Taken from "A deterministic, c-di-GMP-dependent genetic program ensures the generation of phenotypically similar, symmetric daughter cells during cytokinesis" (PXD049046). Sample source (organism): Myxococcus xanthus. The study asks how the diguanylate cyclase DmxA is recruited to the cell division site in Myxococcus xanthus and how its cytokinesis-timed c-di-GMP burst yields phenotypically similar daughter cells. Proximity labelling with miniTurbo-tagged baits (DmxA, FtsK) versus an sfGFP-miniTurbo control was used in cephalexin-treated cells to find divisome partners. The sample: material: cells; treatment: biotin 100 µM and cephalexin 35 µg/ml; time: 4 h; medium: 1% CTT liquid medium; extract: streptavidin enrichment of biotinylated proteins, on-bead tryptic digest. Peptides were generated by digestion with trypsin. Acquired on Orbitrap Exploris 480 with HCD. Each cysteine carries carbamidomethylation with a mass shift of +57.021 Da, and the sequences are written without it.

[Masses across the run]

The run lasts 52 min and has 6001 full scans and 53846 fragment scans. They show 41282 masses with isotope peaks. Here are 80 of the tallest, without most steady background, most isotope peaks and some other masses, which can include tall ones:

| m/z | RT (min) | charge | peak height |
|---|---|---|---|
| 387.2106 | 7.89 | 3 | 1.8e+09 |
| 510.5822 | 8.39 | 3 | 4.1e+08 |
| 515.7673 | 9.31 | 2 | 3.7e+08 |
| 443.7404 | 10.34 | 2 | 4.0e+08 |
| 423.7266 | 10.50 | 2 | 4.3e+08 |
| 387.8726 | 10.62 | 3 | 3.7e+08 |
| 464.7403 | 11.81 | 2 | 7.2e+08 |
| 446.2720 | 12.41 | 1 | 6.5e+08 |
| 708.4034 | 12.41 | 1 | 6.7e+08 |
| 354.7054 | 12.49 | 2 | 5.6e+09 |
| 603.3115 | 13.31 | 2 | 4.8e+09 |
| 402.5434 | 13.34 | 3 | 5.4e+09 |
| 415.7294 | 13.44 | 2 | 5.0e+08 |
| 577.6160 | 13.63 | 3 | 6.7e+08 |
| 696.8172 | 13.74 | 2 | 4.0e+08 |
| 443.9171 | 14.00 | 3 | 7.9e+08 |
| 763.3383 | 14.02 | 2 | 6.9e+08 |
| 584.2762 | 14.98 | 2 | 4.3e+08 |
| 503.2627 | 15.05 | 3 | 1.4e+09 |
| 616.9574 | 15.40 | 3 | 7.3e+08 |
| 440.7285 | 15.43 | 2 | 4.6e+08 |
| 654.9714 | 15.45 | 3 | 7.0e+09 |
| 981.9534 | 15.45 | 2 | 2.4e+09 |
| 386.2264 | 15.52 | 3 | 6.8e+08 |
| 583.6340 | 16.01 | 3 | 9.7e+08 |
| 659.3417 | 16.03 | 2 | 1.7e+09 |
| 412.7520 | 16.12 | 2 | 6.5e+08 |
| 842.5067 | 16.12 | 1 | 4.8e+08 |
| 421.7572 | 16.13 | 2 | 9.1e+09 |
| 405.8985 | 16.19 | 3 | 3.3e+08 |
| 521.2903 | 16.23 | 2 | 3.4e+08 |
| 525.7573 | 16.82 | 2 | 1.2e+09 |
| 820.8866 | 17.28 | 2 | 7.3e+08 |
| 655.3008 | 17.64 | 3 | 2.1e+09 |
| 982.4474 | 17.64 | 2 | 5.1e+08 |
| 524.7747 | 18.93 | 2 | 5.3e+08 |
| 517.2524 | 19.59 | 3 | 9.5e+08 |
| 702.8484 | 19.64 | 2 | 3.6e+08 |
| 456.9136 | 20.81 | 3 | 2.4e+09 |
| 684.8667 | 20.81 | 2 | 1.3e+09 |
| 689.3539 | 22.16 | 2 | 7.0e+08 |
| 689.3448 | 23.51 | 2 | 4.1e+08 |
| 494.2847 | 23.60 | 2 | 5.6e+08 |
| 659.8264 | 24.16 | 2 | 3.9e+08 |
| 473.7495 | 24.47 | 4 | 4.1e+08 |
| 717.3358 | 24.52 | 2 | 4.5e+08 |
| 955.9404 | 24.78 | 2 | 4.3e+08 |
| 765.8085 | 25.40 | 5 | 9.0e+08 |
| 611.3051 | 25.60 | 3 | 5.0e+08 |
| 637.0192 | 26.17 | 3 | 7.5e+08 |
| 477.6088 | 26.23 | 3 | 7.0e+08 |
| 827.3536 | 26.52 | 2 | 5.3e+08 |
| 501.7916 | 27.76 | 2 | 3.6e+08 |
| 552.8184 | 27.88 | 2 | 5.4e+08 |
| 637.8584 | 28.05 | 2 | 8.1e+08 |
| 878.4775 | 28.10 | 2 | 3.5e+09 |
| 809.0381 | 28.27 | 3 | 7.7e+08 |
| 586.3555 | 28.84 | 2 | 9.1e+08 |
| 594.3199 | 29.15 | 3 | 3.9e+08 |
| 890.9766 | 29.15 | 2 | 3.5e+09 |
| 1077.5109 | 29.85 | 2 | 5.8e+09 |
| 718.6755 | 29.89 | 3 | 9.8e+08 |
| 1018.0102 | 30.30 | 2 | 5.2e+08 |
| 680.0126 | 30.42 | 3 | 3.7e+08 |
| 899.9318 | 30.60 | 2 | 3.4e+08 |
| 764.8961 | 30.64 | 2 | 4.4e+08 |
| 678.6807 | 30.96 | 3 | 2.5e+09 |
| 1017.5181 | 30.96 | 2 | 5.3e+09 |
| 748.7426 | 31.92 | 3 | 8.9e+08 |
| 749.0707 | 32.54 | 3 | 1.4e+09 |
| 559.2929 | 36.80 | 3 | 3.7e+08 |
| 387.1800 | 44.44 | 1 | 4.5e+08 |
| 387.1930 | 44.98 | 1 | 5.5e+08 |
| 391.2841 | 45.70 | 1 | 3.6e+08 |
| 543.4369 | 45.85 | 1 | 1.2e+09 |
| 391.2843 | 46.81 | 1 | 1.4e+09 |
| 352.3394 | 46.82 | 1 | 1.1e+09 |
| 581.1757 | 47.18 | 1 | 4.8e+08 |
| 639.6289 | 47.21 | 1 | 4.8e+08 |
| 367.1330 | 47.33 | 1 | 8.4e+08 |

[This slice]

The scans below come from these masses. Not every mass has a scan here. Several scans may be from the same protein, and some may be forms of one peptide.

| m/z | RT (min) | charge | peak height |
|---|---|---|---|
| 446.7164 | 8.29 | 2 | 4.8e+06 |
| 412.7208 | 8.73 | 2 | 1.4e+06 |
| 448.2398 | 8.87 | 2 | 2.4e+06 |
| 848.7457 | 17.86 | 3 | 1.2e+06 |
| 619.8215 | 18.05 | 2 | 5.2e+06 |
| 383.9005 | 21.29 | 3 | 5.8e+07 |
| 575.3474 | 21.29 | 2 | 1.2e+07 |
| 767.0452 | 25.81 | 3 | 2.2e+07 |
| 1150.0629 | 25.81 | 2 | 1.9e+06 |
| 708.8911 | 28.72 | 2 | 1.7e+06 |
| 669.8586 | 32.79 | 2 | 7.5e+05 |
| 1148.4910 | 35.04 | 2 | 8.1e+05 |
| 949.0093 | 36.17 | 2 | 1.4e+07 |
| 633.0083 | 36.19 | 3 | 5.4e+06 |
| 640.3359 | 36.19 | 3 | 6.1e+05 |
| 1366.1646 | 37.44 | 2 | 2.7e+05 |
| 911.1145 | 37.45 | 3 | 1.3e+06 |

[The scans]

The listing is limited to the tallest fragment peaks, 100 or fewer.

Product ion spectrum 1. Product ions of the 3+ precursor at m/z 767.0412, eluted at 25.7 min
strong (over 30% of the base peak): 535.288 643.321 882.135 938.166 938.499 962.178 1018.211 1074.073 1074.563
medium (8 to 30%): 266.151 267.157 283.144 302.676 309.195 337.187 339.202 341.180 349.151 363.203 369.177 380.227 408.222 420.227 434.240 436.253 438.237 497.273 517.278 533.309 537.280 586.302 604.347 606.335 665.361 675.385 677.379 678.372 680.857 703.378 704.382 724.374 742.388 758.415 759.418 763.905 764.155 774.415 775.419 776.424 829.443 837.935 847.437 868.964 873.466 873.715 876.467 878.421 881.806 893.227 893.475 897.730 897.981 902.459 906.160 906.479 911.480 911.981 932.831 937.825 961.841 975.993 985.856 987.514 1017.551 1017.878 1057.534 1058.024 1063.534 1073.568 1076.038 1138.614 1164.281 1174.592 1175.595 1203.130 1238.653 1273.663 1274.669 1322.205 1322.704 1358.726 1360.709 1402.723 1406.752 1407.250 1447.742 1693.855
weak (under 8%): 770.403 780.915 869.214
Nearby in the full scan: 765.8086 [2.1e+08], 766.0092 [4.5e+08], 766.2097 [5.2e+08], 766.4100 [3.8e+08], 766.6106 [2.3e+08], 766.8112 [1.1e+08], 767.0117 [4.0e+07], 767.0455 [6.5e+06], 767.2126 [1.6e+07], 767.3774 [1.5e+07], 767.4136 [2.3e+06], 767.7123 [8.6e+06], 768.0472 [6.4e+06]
Peak labels: 878.421 [y7]; 1063.534 [y9]; 1360.709 [y12]; 680.857 [y12^2]; 1447.742 [y13]; 724.374 [y13^2]; 780.915 [y14^2]; 837.935 [y15^2]; 902.459 [y16^2]; 975.993 [y17^2]; 1057.534 [y18^2]; 349.151 [b3]
Interpretation: GQYFENISPVTGKPFCEVAR - 90%
From: Aldehyde dehydrogenase family protein (MXAN_5040, Q1D2C8)
Likely also present: VAAPPPAATPAAPAPAAEKPVEKPGHQVTSPFVGTFYR, charge 5, m/z 765.81; its peaks: 339.202 [b4]; 533.309 [b6]; 586.302 [y4]; 604.347 [b7]; 643.321 [y5]; 675.385 [b8]; 742.388 [y6]; 1174.592 [y10]; 1273.663 [y11]

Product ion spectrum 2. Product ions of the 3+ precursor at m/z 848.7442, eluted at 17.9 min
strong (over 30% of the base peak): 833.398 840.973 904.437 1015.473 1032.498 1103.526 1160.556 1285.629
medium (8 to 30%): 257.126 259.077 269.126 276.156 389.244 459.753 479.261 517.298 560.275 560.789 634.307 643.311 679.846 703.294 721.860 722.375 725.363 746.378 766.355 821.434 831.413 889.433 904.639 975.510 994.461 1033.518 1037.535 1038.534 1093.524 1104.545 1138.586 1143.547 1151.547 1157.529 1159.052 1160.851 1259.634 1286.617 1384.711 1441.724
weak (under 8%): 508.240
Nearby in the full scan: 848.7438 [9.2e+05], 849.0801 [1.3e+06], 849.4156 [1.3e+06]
Peak labels: 276.156 [y2]; 389.244 [y3]; 517.298 [y4]; 746.378 [y6]; 833.398 [y7]; 904.437 [y8]; 1032.498 [y9]; 1103.526 [y10]; 1160.556 [y11]; 1259.634 [y12]; 1159.052 [y22^2]; 1037.535 [b10]; 1138.586 [b11]; 1285.629 [b12]; 643.311 [b12^2]; 1384.711 [b13]; 1441.724 [b14]; 1015.473 [y9-NH3]; 508.240 [y9-NH3^2]; 1143.547 [y11-NH3]; 479.261 [b5-NH3]; 560.789 [b11-H2O^2]; 634.307 [b12-H2O^2]; 257.126 [GAQ internal]; 269.126 [PGN internal]; 1038.534 [b10 M+1]
Interpretation: VKPGNPLDTDTM(ox)VGAQASNDQLEK - 99%
From: Aldehyde dehydrogenase family protein (MXAN_5040, Q1D2C8)

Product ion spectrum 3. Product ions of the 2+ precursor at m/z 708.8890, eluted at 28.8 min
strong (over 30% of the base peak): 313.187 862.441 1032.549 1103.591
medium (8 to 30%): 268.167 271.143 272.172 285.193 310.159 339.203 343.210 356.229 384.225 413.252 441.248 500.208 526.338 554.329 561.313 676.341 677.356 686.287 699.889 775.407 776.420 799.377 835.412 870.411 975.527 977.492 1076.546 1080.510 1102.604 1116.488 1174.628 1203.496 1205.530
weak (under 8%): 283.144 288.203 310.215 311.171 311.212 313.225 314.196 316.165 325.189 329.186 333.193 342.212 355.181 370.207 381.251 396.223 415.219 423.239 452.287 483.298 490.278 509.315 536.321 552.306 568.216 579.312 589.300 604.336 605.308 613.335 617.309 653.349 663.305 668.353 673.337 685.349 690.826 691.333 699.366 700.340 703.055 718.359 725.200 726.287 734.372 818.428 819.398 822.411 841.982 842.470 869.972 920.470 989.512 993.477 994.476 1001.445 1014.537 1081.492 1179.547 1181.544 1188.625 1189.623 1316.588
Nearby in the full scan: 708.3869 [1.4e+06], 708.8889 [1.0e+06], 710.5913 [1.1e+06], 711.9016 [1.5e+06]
Peak labels: nothing assigned
Interpretation: no peptide assigned

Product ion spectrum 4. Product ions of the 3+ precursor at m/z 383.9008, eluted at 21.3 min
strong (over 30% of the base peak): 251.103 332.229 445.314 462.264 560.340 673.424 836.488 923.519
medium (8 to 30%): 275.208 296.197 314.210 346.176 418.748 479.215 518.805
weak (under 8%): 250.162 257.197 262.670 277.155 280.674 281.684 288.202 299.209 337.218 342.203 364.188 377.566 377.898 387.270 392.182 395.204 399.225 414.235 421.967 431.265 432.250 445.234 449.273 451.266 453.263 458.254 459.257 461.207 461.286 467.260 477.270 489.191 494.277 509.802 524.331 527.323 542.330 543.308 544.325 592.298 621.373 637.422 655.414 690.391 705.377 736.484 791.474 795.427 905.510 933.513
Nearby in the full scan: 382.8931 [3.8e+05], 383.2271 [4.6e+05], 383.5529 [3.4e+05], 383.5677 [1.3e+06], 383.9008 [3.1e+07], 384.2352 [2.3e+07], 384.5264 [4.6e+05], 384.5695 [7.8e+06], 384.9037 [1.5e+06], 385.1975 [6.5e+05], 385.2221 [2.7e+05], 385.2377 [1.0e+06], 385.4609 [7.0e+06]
Peak labels: 275.208 [y2]; 332.229 [y3]; 445.314 [y4]; 560.340 [y5]; 280.674 [y5^2]; 673.424 [y6]; 337.218 [y6^2]; 836.488 [y7]; 418.748 [y7^2]; 923.519 [y8]; 462.264 [y8^2]; 518.805 [y9^2]; 314.210 [b3]; 477.270 [b4]; 705.377 [b6]; 257.197 [y2-H2O]; 542.330 [y5-H2O]; 655.414 [y6-H2O]; 905.510 [y8-H2O]; 453.263 [y8-H2O^2]; 509.802 [y9-H2O^2]; 296.197 [b3-H2O]; 459.257 [b4-H2O]; 449.273 [a4]; 377.898 [precursor-H2O^3]; 251.103 [SY internal]; 277.155 [YI internal]; 299.209 [IGK internal]; 342.203 [IDI internal]; 346.176 [LSY-H2O internal]; 364.188 [LSY internal]; 392.182 [YID internal]; 399.225 [IDIG internal]; 479.215 [SYID internal]
Interpretation: ILSYIDIGKK - 99%
From: Aldehyde dehydrogenase family protein (MXAN_5040, Q1D2C8)
Likely also present: GVSLGIAFQKK, charge 3, m/z 383.23; its peaks: 414.235 [b5]; 527.323 [b6]; 621.373 [y5]; 791.474 [y7]

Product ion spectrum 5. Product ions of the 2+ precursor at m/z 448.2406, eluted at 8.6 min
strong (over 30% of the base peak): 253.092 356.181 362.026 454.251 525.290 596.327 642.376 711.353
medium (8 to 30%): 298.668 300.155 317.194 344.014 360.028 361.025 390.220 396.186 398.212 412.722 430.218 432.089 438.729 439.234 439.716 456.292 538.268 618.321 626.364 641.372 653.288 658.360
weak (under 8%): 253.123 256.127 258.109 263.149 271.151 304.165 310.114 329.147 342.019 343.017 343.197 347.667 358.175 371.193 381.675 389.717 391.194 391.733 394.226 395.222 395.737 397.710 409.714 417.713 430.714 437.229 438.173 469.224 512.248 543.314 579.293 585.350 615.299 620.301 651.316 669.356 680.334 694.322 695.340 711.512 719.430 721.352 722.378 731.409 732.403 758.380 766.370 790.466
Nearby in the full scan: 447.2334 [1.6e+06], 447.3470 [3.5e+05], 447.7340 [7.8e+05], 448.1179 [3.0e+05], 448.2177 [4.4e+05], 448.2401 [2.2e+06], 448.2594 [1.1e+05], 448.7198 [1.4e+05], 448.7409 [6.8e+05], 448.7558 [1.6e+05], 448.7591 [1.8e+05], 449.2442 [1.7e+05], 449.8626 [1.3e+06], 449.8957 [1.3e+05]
Peak labels: 317.194 [y3]; 454.251 [y4]; 525.290 [y5]; 263.149 [y5^2]; 596.327 [y6]; 298.668 [y6^2]; 711.353 [y7]; 356.181 [y7^2]; 412.722 [y8^2]; 300.155 [b3]; 371.193 [b4]; 579.293 [b6]; 437.229 [y4-NH3]; 694.322 [y7-NH3]; 347.667 [y7-NH3^2]; 343.197 [a4]; 439.234 [precursor-H2O^2]; 258.109 [DAA internal]
Interpretation: ALDAAHAAR - 99%
From: Aldehyde dehydrogenase family protein (MXAN_5040, Q1D2C8)
Likely also present: DHGQPLAR, charge 2, m/z 447.23; its peaks: 253.092 [b2]; 310.114 [b3]; 438.173 [b4]; 456.292 [y4]; 641.372 [y6]

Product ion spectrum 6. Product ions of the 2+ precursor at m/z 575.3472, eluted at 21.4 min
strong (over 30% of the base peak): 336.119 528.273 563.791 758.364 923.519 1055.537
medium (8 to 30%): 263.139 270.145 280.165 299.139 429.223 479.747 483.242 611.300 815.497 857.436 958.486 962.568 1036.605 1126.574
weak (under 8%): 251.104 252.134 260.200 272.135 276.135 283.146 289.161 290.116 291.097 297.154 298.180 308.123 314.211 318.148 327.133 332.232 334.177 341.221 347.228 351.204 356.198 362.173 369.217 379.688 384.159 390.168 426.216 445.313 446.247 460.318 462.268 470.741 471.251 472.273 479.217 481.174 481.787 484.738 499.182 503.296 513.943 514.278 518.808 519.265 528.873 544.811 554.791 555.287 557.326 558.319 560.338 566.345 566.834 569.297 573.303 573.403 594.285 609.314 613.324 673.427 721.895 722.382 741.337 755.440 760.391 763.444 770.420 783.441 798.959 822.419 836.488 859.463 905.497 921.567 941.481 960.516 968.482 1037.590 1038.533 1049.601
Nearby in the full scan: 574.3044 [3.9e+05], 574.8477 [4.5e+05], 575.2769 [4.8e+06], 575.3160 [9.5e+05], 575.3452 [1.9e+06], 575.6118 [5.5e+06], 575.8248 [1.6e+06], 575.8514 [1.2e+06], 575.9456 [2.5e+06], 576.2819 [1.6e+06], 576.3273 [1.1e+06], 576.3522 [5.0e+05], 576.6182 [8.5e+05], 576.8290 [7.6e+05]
The same neutral mass as scan 4, at another charge and at about the same time. Shared peaks include scan 4's y3, y4, y5, y6, y7, y8, y8^2 and y9^2.
Peak labels: 332.232 [y3]; 445.313 [y4]; 560.338 [y5]; 673.427 [y6]; 836.488 [y7]; 923.519 [y8]; 462.268 [y8^2]; 1036.605 [y9]; 518.808 [y9^2]; 314.211 [b3]; 905.497 [y8-H2O]; 566.345 [precursor-H2O^2]; 566.834 [precursor-NH3^2]
Interpretation: ILSYIDIGKK - 90%
From: Aldehyde dehydrogenase family protein (MXAN_5040, Q1D2C8)
Likely also present: DGYYVAPTVFQGHNR, charge 3, m/z 575.28; its peaks: 289.161 [y2]; 336.119 [b3]; 483.242 [y4]; 499.182 [b4]; 611.300 [y5]; 857.436 [y7]; 958.486 [y8]; 1055.537 [y9]; 1126.574 [y10]

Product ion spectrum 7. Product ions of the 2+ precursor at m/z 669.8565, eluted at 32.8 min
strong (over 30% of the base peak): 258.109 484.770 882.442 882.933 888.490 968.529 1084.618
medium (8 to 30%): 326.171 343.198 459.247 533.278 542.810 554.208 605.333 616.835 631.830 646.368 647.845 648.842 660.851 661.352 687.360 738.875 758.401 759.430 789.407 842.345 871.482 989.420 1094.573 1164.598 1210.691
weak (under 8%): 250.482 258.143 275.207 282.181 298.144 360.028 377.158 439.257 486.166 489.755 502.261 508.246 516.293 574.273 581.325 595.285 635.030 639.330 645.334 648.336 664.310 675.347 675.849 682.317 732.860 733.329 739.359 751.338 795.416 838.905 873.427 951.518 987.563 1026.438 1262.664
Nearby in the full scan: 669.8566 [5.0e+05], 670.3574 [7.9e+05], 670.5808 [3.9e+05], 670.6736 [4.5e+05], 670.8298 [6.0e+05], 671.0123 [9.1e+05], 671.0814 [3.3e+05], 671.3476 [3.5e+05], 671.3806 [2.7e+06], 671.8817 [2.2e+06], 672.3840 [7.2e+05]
Peak labels: 459.247 [y3]; 574.273 [y4]; 687.360 [y5]; 758.401 [y6]; 871.482 [y7]; 968.529 [y8]; 484.770 [y8^2]; 258.109 [b3]; 581.325 [b6]; 1164.598 [b11]; 951.518 [y8-NH3]; 660.851 [precursor-H2O^2]; 661.352 [precursor-NH3^2]; 282.181 [PLA internal]; 326.171 [DIP internal]; 439.257 [DIPL internal]
Interpretation: AADIPLAIDHFR - 90%
From: Aldehyde dehydrogenase family protein (MXAN_5040, Q1D2C8)

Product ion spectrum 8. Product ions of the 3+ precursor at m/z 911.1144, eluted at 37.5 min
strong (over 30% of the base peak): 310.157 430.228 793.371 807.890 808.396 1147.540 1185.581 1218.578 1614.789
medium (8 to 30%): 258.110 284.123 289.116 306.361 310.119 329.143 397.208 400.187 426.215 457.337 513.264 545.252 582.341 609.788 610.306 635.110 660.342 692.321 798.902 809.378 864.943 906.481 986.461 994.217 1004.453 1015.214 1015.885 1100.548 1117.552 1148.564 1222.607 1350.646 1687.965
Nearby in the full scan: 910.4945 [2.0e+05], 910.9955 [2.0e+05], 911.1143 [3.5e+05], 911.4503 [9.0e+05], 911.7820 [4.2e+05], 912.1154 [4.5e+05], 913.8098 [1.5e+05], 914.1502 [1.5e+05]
Peak labels: 430.228 [y4]; 545.252 [y5]; 692.321 [y6]; 793.371 [y7]; 1147.540 [y8]; 1218.578 [y9]; 609.788 [y9^2]; 1614.789 [y13]; 807.890 [y13^2]; 329.143 [b4]; 400.187 [b5]; 513.264 [b6]; 1004.453 [b11]; 1117.552 [b12]; 986.461 [b11-H2O]; 284.123 [PEG internal]; 397.208 [GELP internal]; 426.215 [AK(bio) internal]; 808.396 [y13^2 M+1]
Interpretation: AAADALFTGGELPEGLAK(bio)TFDPEGK - 90%
From: Uncharacterized protein (HNV28_27930, A0A7Y4IMR1)

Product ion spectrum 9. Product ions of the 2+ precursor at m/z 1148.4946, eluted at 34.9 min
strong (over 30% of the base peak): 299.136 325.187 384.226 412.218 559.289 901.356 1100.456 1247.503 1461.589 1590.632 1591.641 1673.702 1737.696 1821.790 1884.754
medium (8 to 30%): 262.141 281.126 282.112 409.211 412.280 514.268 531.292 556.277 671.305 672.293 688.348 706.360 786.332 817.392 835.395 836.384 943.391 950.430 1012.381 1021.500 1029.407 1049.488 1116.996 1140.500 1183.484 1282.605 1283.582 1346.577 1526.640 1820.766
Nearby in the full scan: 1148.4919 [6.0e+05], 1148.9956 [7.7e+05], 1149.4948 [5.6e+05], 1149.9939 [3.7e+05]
Peak labels: 262.141 [y2]; 409.211 [y3]; 556.277 [y4]; 671.305 [y5]; 786.332 [y6]; 901.356 [y7]; 1029.407 [y8]; 1100.456 [y9]; 1247.503 [y10]; 1346.577 [y11]; 1461.589 [y12]; 1590.632 [y13]; 1737.696 [y14]; 1884.754 [y15]; 299.136 [b3]; 412.218 [b4]; 559.289 [b5]; 706.360 [b6]; 835.395 [b7]; 950.430 [b8]; 1049.488 [b9]; 1012.381 [y8-NH3]; 1526.640 [y13-CH4SO]; 1673.702 [y14-CH4SO]; 1820.766 [y15-CH4SO]; 281.126 [b3-H2O]; 282.112 [b3-NH3]; 688.348 [b6-H2O]; 817.392 [b7-H2O]; 384.226 [a4]; 531.292 [a5]; 1021.500 [a9]; 325.187 [PNI internal]; 1591.641 [y13 M+1]
Interpretation: SPNIFFEDVM(ox)AQDDDFFDK - 99%
From: Aldehyde dehydrogenase family protein (MXAN_5040, Q1D2C8)

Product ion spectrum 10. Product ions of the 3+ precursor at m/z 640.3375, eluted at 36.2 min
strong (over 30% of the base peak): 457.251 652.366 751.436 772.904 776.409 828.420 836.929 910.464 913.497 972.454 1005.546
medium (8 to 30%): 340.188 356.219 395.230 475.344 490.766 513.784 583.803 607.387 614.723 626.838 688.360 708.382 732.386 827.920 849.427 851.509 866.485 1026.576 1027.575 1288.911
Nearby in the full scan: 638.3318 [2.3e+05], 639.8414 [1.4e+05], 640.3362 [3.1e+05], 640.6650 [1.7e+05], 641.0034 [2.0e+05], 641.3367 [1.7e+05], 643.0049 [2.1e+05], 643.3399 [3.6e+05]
Peak labels: nothing assigned
Interpretation: no confident match

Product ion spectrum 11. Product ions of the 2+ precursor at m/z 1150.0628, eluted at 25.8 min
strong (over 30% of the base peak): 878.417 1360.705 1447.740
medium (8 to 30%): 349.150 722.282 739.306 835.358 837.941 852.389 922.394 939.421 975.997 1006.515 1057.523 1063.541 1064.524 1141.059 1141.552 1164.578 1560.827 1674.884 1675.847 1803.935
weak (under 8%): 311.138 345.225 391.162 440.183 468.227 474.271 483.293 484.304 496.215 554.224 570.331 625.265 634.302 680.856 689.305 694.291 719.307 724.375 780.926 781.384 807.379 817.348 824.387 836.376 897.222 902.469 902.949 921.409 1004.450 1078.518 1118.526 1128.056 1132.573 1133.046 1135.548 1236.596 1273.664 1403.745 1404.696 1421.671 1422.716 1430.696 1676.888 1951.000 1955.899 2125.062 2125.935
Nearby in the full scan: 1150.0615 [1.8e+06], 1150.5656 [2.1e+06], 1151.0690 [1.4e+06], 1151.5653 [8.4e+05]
The same neutral mass as scan 1, at another charge and at about the same time. Shared peaks include scan 1's y12^2, y13, y13^2, y14^2, y15^2, y16^2, y17^2 and y18^2.
Peak labels: 345.225 [y3]; 474.271 [y4]; 634.302 [y5]; 878.417 [y7]; 1006.515 [y8]; 1063.541 [y9]; 1164.578 [y10]; 1360.705 [y12]; 680.856 [y12^2]; 1447.740 [y13]; 724.375 [y13^2]; 1560.827 [y14]; 780.926 [y14^2]; 1674.884 [y15]; 837.941 [y15^2]; 1803.935 [y16]; 902.469 [y16^2]; 1951.000 [y17]; 975.997 [y17^2]; 1057.523 [y18^2]; 349.150 [b3]; 496.215 [b4]; 625.265 [b5]; 739.306 [b6]; 852.389 [b7]; 939.421 [b8]; 1135.548 [b10]; 1236.596 [b11]; 1430.696 [y13-NH3]; 722.282 [b6-NH3]; 835.358 [b7-NH3]; 921.409 [b8-H2O]; 922.394 [b8-NH3]; 1118.526 [b10-NH3]; 1404.696 [b13-NH3]; 468.227 [a4]; 1141.059 [precursor-H2O^2]; 1141.552 [precursor-NH3^2]; 311.138 [YF internal]; 391.162 [FEN internal]; 440.183 [YFE internal]; 483.293 [PVTGK internal]; 554.224 [YFEN internal]
Interpretation: GQYFENISPVTGKPFCEVAR - 99%
From: Aldehyde dehydrogenase family protein (MXAN_5040, Q1D2C8)

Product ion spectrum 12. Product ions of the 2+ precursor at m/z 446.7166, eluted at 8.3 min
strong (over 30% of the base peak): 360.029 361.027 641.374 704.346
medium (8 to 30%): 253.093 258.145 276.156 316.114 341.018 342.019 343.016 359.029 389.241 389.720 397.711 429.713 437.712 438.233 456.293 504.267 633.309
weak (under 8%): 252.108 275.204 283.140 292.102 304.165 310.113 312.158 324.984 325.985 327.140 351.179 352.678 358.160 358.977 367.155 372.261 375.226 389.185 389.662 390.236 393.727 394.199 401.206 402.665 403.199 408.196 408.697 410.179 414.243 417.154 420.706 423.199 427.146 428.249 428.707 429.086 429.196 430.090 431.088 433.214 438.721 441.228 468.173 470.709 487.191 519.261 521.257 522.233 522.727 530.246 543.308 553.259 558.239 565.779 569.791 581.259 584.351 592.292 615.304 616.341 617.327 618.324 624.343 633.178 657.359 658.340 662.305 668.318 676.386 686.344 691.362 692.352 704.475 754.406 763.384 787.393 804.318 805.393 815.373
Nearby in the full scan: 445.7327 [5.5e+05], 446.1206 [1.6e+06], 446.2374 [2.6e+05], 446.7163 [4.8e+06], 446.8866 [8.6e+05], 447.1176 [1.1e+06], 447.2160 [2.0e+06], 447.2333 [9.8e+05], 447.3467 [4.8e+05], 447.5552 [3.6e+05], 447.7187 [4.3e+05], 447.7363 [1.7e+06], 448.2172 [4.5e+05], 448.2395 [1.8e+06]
Peak labels: 276.156 [y2]; 389.241 [y3]; 504.267 [y4]; 633.309 [y5]; 704.346 [y6]; 352.678 [y6^2]; 805.393 [y7]; 403.199 [y7^2]; 258.145 [y2-H2O]; 615.304 [y5-H2O]; 686.344 [y6-H2O]; 787.393 [y7-H2O]; 394.199 [y7-H2O^2]; 437.712 [precursor-H2O^2]; 316.114 [AED internal]; 358.160 [EDI internal]; 429.196 [AEDI internal]
Interpretation: STAEDIEK - 99%
From: Aldehyde dehydrogenase family protein (MXAN_5040, Q1D2C8)
Likely also present: DHGQPLAR, charge 2, m/z 447.23; its peaks: 253.093 [b2]; 310.113 [b3]; 456.293 [y4]; 584.351 [y5]; 641.374 [y6]

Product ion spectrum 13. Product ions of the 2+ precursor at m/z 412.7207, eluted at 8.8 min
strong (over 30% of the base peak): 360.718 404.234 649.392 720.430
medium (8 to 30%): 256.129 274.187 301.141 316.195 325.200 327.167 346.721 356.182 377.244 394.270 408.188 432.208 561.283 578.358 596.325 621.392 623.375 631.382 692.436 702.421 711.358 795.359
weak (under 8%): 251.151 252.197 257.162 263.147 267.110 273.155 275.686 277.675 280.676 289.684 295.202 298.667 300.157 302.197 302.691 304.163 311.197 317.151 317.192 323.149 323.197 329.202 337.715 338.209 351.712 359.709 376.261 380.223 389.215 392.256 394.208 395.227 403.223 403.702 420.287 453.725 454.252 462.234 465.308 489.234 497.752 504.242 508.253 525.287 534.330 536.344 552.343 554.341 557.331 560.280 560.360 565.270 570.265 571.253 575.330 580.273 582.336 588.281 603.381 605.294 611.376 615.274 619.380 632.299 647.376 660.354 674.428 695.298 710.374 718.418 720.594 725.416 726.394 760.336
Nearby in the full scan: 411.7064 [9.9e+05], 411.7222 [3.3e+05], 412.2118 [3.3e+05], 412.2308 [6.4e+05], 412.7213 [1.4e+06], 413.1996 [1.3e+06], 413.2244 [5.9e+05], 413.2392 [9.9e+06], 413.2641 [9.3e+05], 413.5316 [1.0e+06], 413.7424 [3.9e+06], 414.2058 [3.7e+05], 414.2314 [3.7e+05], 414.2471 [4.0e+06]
Against scan 5, the neutral mass is about 71.04 Da lighter. The peaks in common include that scan's y3, y4, y5, y5^2, y6, y6^2, y7 and y7^2. Shifted by that mass: that scan's b4 to 300.157 (b3 here), b6 to 508.253 (b5 here).
Peak labels: 317.192 [y3]; 454.252 [y4]; 525.287 [y5]; 263.147 [y5^2]; 596.325 [y6]; 298.667 [y6^2]; 711.358 [y7]; 356.182 [y7^2]; 300.157 [b3]; 508.253 [b5]; 561.283 [b6-H2O]
Interpretation: LDAAHAAR - 55% or another sequence or form - 45%
From: Aldehyde dehydrogenase family protein (MXAN_5040, Q1D2C8), if the peptide is right

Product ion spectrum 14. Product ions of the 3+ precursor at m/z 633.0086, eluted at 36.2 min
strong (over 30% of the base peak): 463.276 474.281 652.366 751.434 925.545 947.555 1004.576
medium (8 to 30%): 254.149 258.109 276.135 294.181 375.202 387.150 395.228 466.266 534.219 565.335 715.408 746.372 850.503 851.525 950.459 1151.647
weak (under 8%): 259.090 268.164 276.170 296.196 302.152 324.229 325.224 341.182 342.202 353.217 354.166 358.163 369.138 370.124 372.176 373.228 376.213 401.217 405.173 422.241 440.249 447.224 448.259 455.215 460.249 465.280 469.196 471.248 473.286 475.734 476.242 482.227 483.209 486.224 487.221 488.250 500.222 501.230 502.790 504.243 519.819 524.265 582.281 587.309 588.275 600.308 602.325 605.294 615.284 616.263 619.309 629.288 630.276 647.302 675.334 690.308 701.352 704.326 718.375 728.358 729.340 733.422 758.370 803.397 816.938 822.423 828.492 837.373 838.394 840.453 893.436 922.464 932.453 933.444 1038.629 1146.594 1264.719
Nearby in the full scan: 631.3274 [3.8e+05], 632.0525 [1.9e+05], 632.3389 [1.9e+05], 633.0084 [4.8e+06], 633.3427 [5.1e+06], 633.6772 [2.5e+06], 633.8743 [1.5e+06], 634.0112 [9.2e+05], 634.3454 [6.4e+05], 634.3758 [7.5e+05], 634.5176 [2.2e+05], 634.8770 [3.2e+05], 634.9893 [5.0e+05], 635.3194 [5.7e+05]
Peak labels: 294.181 [y2]; 395.228 [y3]; 466.266 [y4]; 565.335 [y5]; 652.366 [y6]; 751.434 [y7]; 850.503 [y8]; 947.555 [y9]; 474.281 [y9^2]; 1004.576 [y10]; 502.790 [y10^2]; 1151.647 [y11]; 1264.719 [y12]; 375.202 [b3]; 504.243 [b4]; 746.372 [b6]; 893.436 [b7]; 950.459 [b8]; 1146.594 [b10]; 276.170 [y2-H2O]; 448.259 [y4-H2O]; 733.422 [y7-H2O]; 465.280 [y9-H2O^2]; 816.938 [y15-H2O^2]; 487.221 [b4-NH3]; 615.284 [b5-H2O]; 616.263 [b5-NH3]; 728.358 [b6-H2O]; 729.340 [b6-NH3]; 932.453 [b8-H2O]; 933.444 [b8-NH3]; 718.375 [a6]; 922.464 [a8]; 254.149 [GPV internal]; 258.109 [QE internal]; 259.090 [EE internal]; 276.135 [FQ internal]; 296.196 [PVV internal]; 302.152 [FGP internal]; 353.217 [GPVV internal]; 354.166 [EEI-H2O internal]; 369.138 [QEE-H2O internal]; 372.176 [EEI internal]; 387.150 [QEE internal]; 401.217 [FGPV internal]; 405.173 [FQE internal]; 447.224 [EIFG internal]; 534.219 [FQEE internal]
Interpretation: VFQEEIFGPVVSVATFK - 99%
From: Aldehyde dehydrogenase family protein (MXAN_5040, Q1D2C8)
Likely also present: DLLPILEQVAR, charge 2, m/z 633.87; its peaks: 342.202 [b3]; 473.286 [y4]; 602.325 [y5]; 715.408 [y6]; 828.492 [y7]; 925.545 [y8]; 1038.629 [y9]

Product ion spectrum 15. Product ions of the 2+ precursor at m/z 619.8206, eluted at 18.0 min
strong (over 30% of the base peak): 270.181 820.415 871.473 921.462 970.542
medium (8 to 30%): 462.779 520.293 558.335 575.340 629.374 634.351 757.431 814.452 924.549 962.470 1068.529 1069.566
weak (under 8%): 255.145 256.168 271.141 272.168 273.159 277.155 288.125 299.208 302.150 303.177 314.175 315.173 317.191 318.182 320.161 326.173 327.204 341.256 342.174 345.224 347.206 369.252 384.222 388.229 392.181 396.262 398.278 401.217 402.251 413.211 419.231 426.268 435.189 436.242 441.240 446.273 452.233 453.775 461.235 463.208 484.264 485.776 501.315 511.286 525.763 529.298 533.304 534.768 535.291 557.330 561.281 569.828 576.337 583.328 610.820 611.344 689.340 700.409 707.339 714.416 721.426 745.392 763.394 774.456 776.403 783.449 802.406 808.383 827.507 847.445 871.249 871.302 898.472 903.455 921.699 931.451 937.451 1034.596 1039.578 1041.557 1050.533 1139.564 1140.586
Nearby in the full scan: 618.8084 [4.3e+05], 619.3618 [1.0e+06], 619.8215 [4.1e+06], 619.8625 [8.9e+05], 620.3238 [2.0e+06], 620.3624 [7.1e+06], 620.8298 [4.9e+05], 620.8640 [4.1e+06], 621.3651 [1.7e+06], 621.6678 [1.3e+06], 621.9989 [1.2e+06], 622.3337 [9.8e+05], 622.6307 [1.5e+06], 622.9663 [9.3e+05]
Peak labels: 345.224 [y3]; 446.273 [y4]; 533.304 [y5]; 634.351 [y6]; 763.394 [y7]; 820.415 [y8]; 921.462 [y9]; 461.235 [y9^2]; 1068.529 [y10]; 534.768 [y10^2]; 1139.564 [y11]; 318.182 [b3]; 419.231 [b4]; 802.406 [y8-H2O]; 903.455 [y9-H2O]; 452.233 [y9-H2O^2]; 525.763 [y10-H2O^2]; 561.281 [y11-H2O^2]; 401.217 [b4-H2O]; 610.820 [precursor-H2O^2]; 302.150 [AFT-H2O internal]; 320.161 [AFT internal]; 435.189 [FTGE internal]
Interpretation: VAFTGETSTGRL - 99%
From: Aldehyde dehydrogenase family protein (MXAN_5040, Q1D2C8)

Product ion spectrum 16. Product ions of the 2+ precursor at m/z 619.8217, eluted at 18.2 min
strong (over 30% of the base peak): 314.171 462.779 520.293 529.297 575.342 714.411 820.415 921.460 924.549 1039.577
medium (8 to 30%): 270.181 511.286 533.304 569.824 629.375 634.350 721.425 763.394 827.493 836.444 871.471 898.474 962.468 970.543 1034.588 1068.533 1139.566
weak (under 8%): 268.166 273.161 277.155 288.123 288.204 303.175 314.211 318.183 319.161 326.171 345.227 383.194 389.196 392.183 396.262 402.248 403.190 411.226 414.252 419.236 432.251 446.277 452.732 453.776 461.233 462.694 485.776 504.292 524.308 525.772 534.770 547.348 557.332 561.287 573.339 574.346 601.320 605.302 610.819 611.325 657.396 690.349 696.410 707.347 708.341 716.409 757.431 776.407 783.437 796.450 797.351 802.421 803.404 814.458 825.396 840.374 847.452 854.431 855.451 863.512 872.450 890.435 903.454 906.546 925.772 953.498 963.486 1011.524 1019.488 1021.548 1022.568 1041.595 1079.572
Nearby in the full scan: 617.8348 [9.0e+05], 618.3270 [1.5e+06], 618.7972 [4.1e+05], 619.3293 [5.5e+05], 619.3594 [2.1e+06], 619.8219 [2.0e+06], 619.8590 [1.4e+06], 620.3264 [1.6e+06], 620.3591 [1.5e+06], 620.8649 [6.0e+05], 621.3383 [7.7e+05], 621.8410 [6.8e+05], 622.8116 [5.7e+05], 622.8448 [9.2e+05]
The same precursor as scan 15 and at about the same time. Shared peaks include that scan's y6, y7, y8, y9, y9^2, y10, y10^2 and y11.
Peak labels: 288.204 [y2]; 345.227 [y3]; 446.277 [y4]; 533.304 [y5]; 634.350 [y6]; 763.394 [y7]; 820.415 [y8]; 921.460 [y9]; 461.233 [y9^2]; 1068.533 [y10]; 534.770 [y10^2]; 1139.566 [y11]; 318.183 [b3]; 419.236 [b4]; 605.302 [b6]; 802.421 [y8-H2O]; 803.404 [y8-NH3]; 903.454 [y9-H2O]; 525.772 [y10-H2O^2]; 561.287 [y11-H2O^2]; 610.819 [precursor-H2O^2]; 611.325 [precursor-H2O^2 M+1]
Interpretation: VAFTGETSTGRL - 99%
From: Aldehyde dehydrogenase family protein (MXAN_5040, Q1D2C8)

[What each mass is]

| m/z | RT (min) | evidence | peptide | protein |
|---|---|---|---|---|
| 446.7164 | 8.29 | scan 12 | STAEDIEK | Aldehyde dehydrogenase family protein (Q1D2C8) |
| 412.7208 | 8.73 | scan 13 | LDAAHAAR (uncertain) | Aldehyde dehydrogenase family protein (Q1D2C8), if the peptide is right |
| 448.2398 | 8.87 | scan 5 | ALDAAHAAR | Aldehyde dehydrogenase family protein (Q1D2C8) |
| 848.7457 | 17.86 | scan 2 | VKPGNPLDTDTM(ox)VGAQASNDQLEK | Aldehyde dehydrogenase family protein (Q1D2C8) |
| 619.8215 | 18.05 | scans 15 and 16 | VAFTGETSTGRL | Aldehyde dehydrogenase family protein (Q1D2C8) |
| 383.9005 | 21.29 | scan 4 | ILSYIDIGKK | Aldehyde dehydrogenase family protein (Q1D2C8) |
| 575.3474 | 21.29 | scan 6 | ILSYIDIGKK | Aldehyde dehydrogenase family protein (Q1D2C8) |
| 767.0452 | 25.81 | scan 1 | GQYFENISPVTGKPFCEVAR | Aldehyde dehydrogenase family protein (Q1D2C8) |
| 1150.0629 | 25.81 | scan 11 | GQYFENISPVTGKPFCEVAR | Aldehyde dehydrogenase family protein (Q1D2C8) |
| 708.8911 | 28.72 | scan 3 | unassigned | - |
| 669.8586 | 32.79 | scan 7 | AADIPLAIDHFR | Aldehyde dehydrogenase family protein (Q1D2C8) |
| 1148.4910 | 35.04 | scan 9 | SPNIFFEDVM(ox)AQDDDFFDK | Aldehyde dehydrogenase family protein (Q1D2C8) |
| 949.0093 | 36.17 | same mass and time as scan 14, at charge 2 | VFQEEIFGPVVSVATFK | Aldehyde dehydrogenase family protein (Q1D2C8) |
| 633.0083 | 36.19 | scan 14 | VFQEEIFGPVVSVATFK | Aldehyde dehydrogenase family protein (Q1D2C8) |
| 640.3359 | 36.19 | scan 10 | unassigned | - |
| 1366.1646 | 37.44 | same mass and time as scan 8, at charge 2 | AAADALFTGGELPEGLAK(bio)TFDPEGK | Uncharacterized protein (A0A7Y4IMR1) |
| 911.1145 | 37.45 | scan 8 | AAADALFTGGELPEGLAK(bio)TFDPEGK | Uncharacterized protein (A0A7Y4IMR1) |

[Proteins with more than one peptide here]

- Scans 1, 2, 4, 5, 6, 7, 9, 11, 12, 14, 15 and 16: 9 peptides of Aldehyde dehydrogenase family protein (MXAN_5040, Q1D2C8). These scans cover residues 33-69, 115-126, 236-247, 267-285, 328-361 and 398-414 of its 506 residues. Scan 13 may belong here too.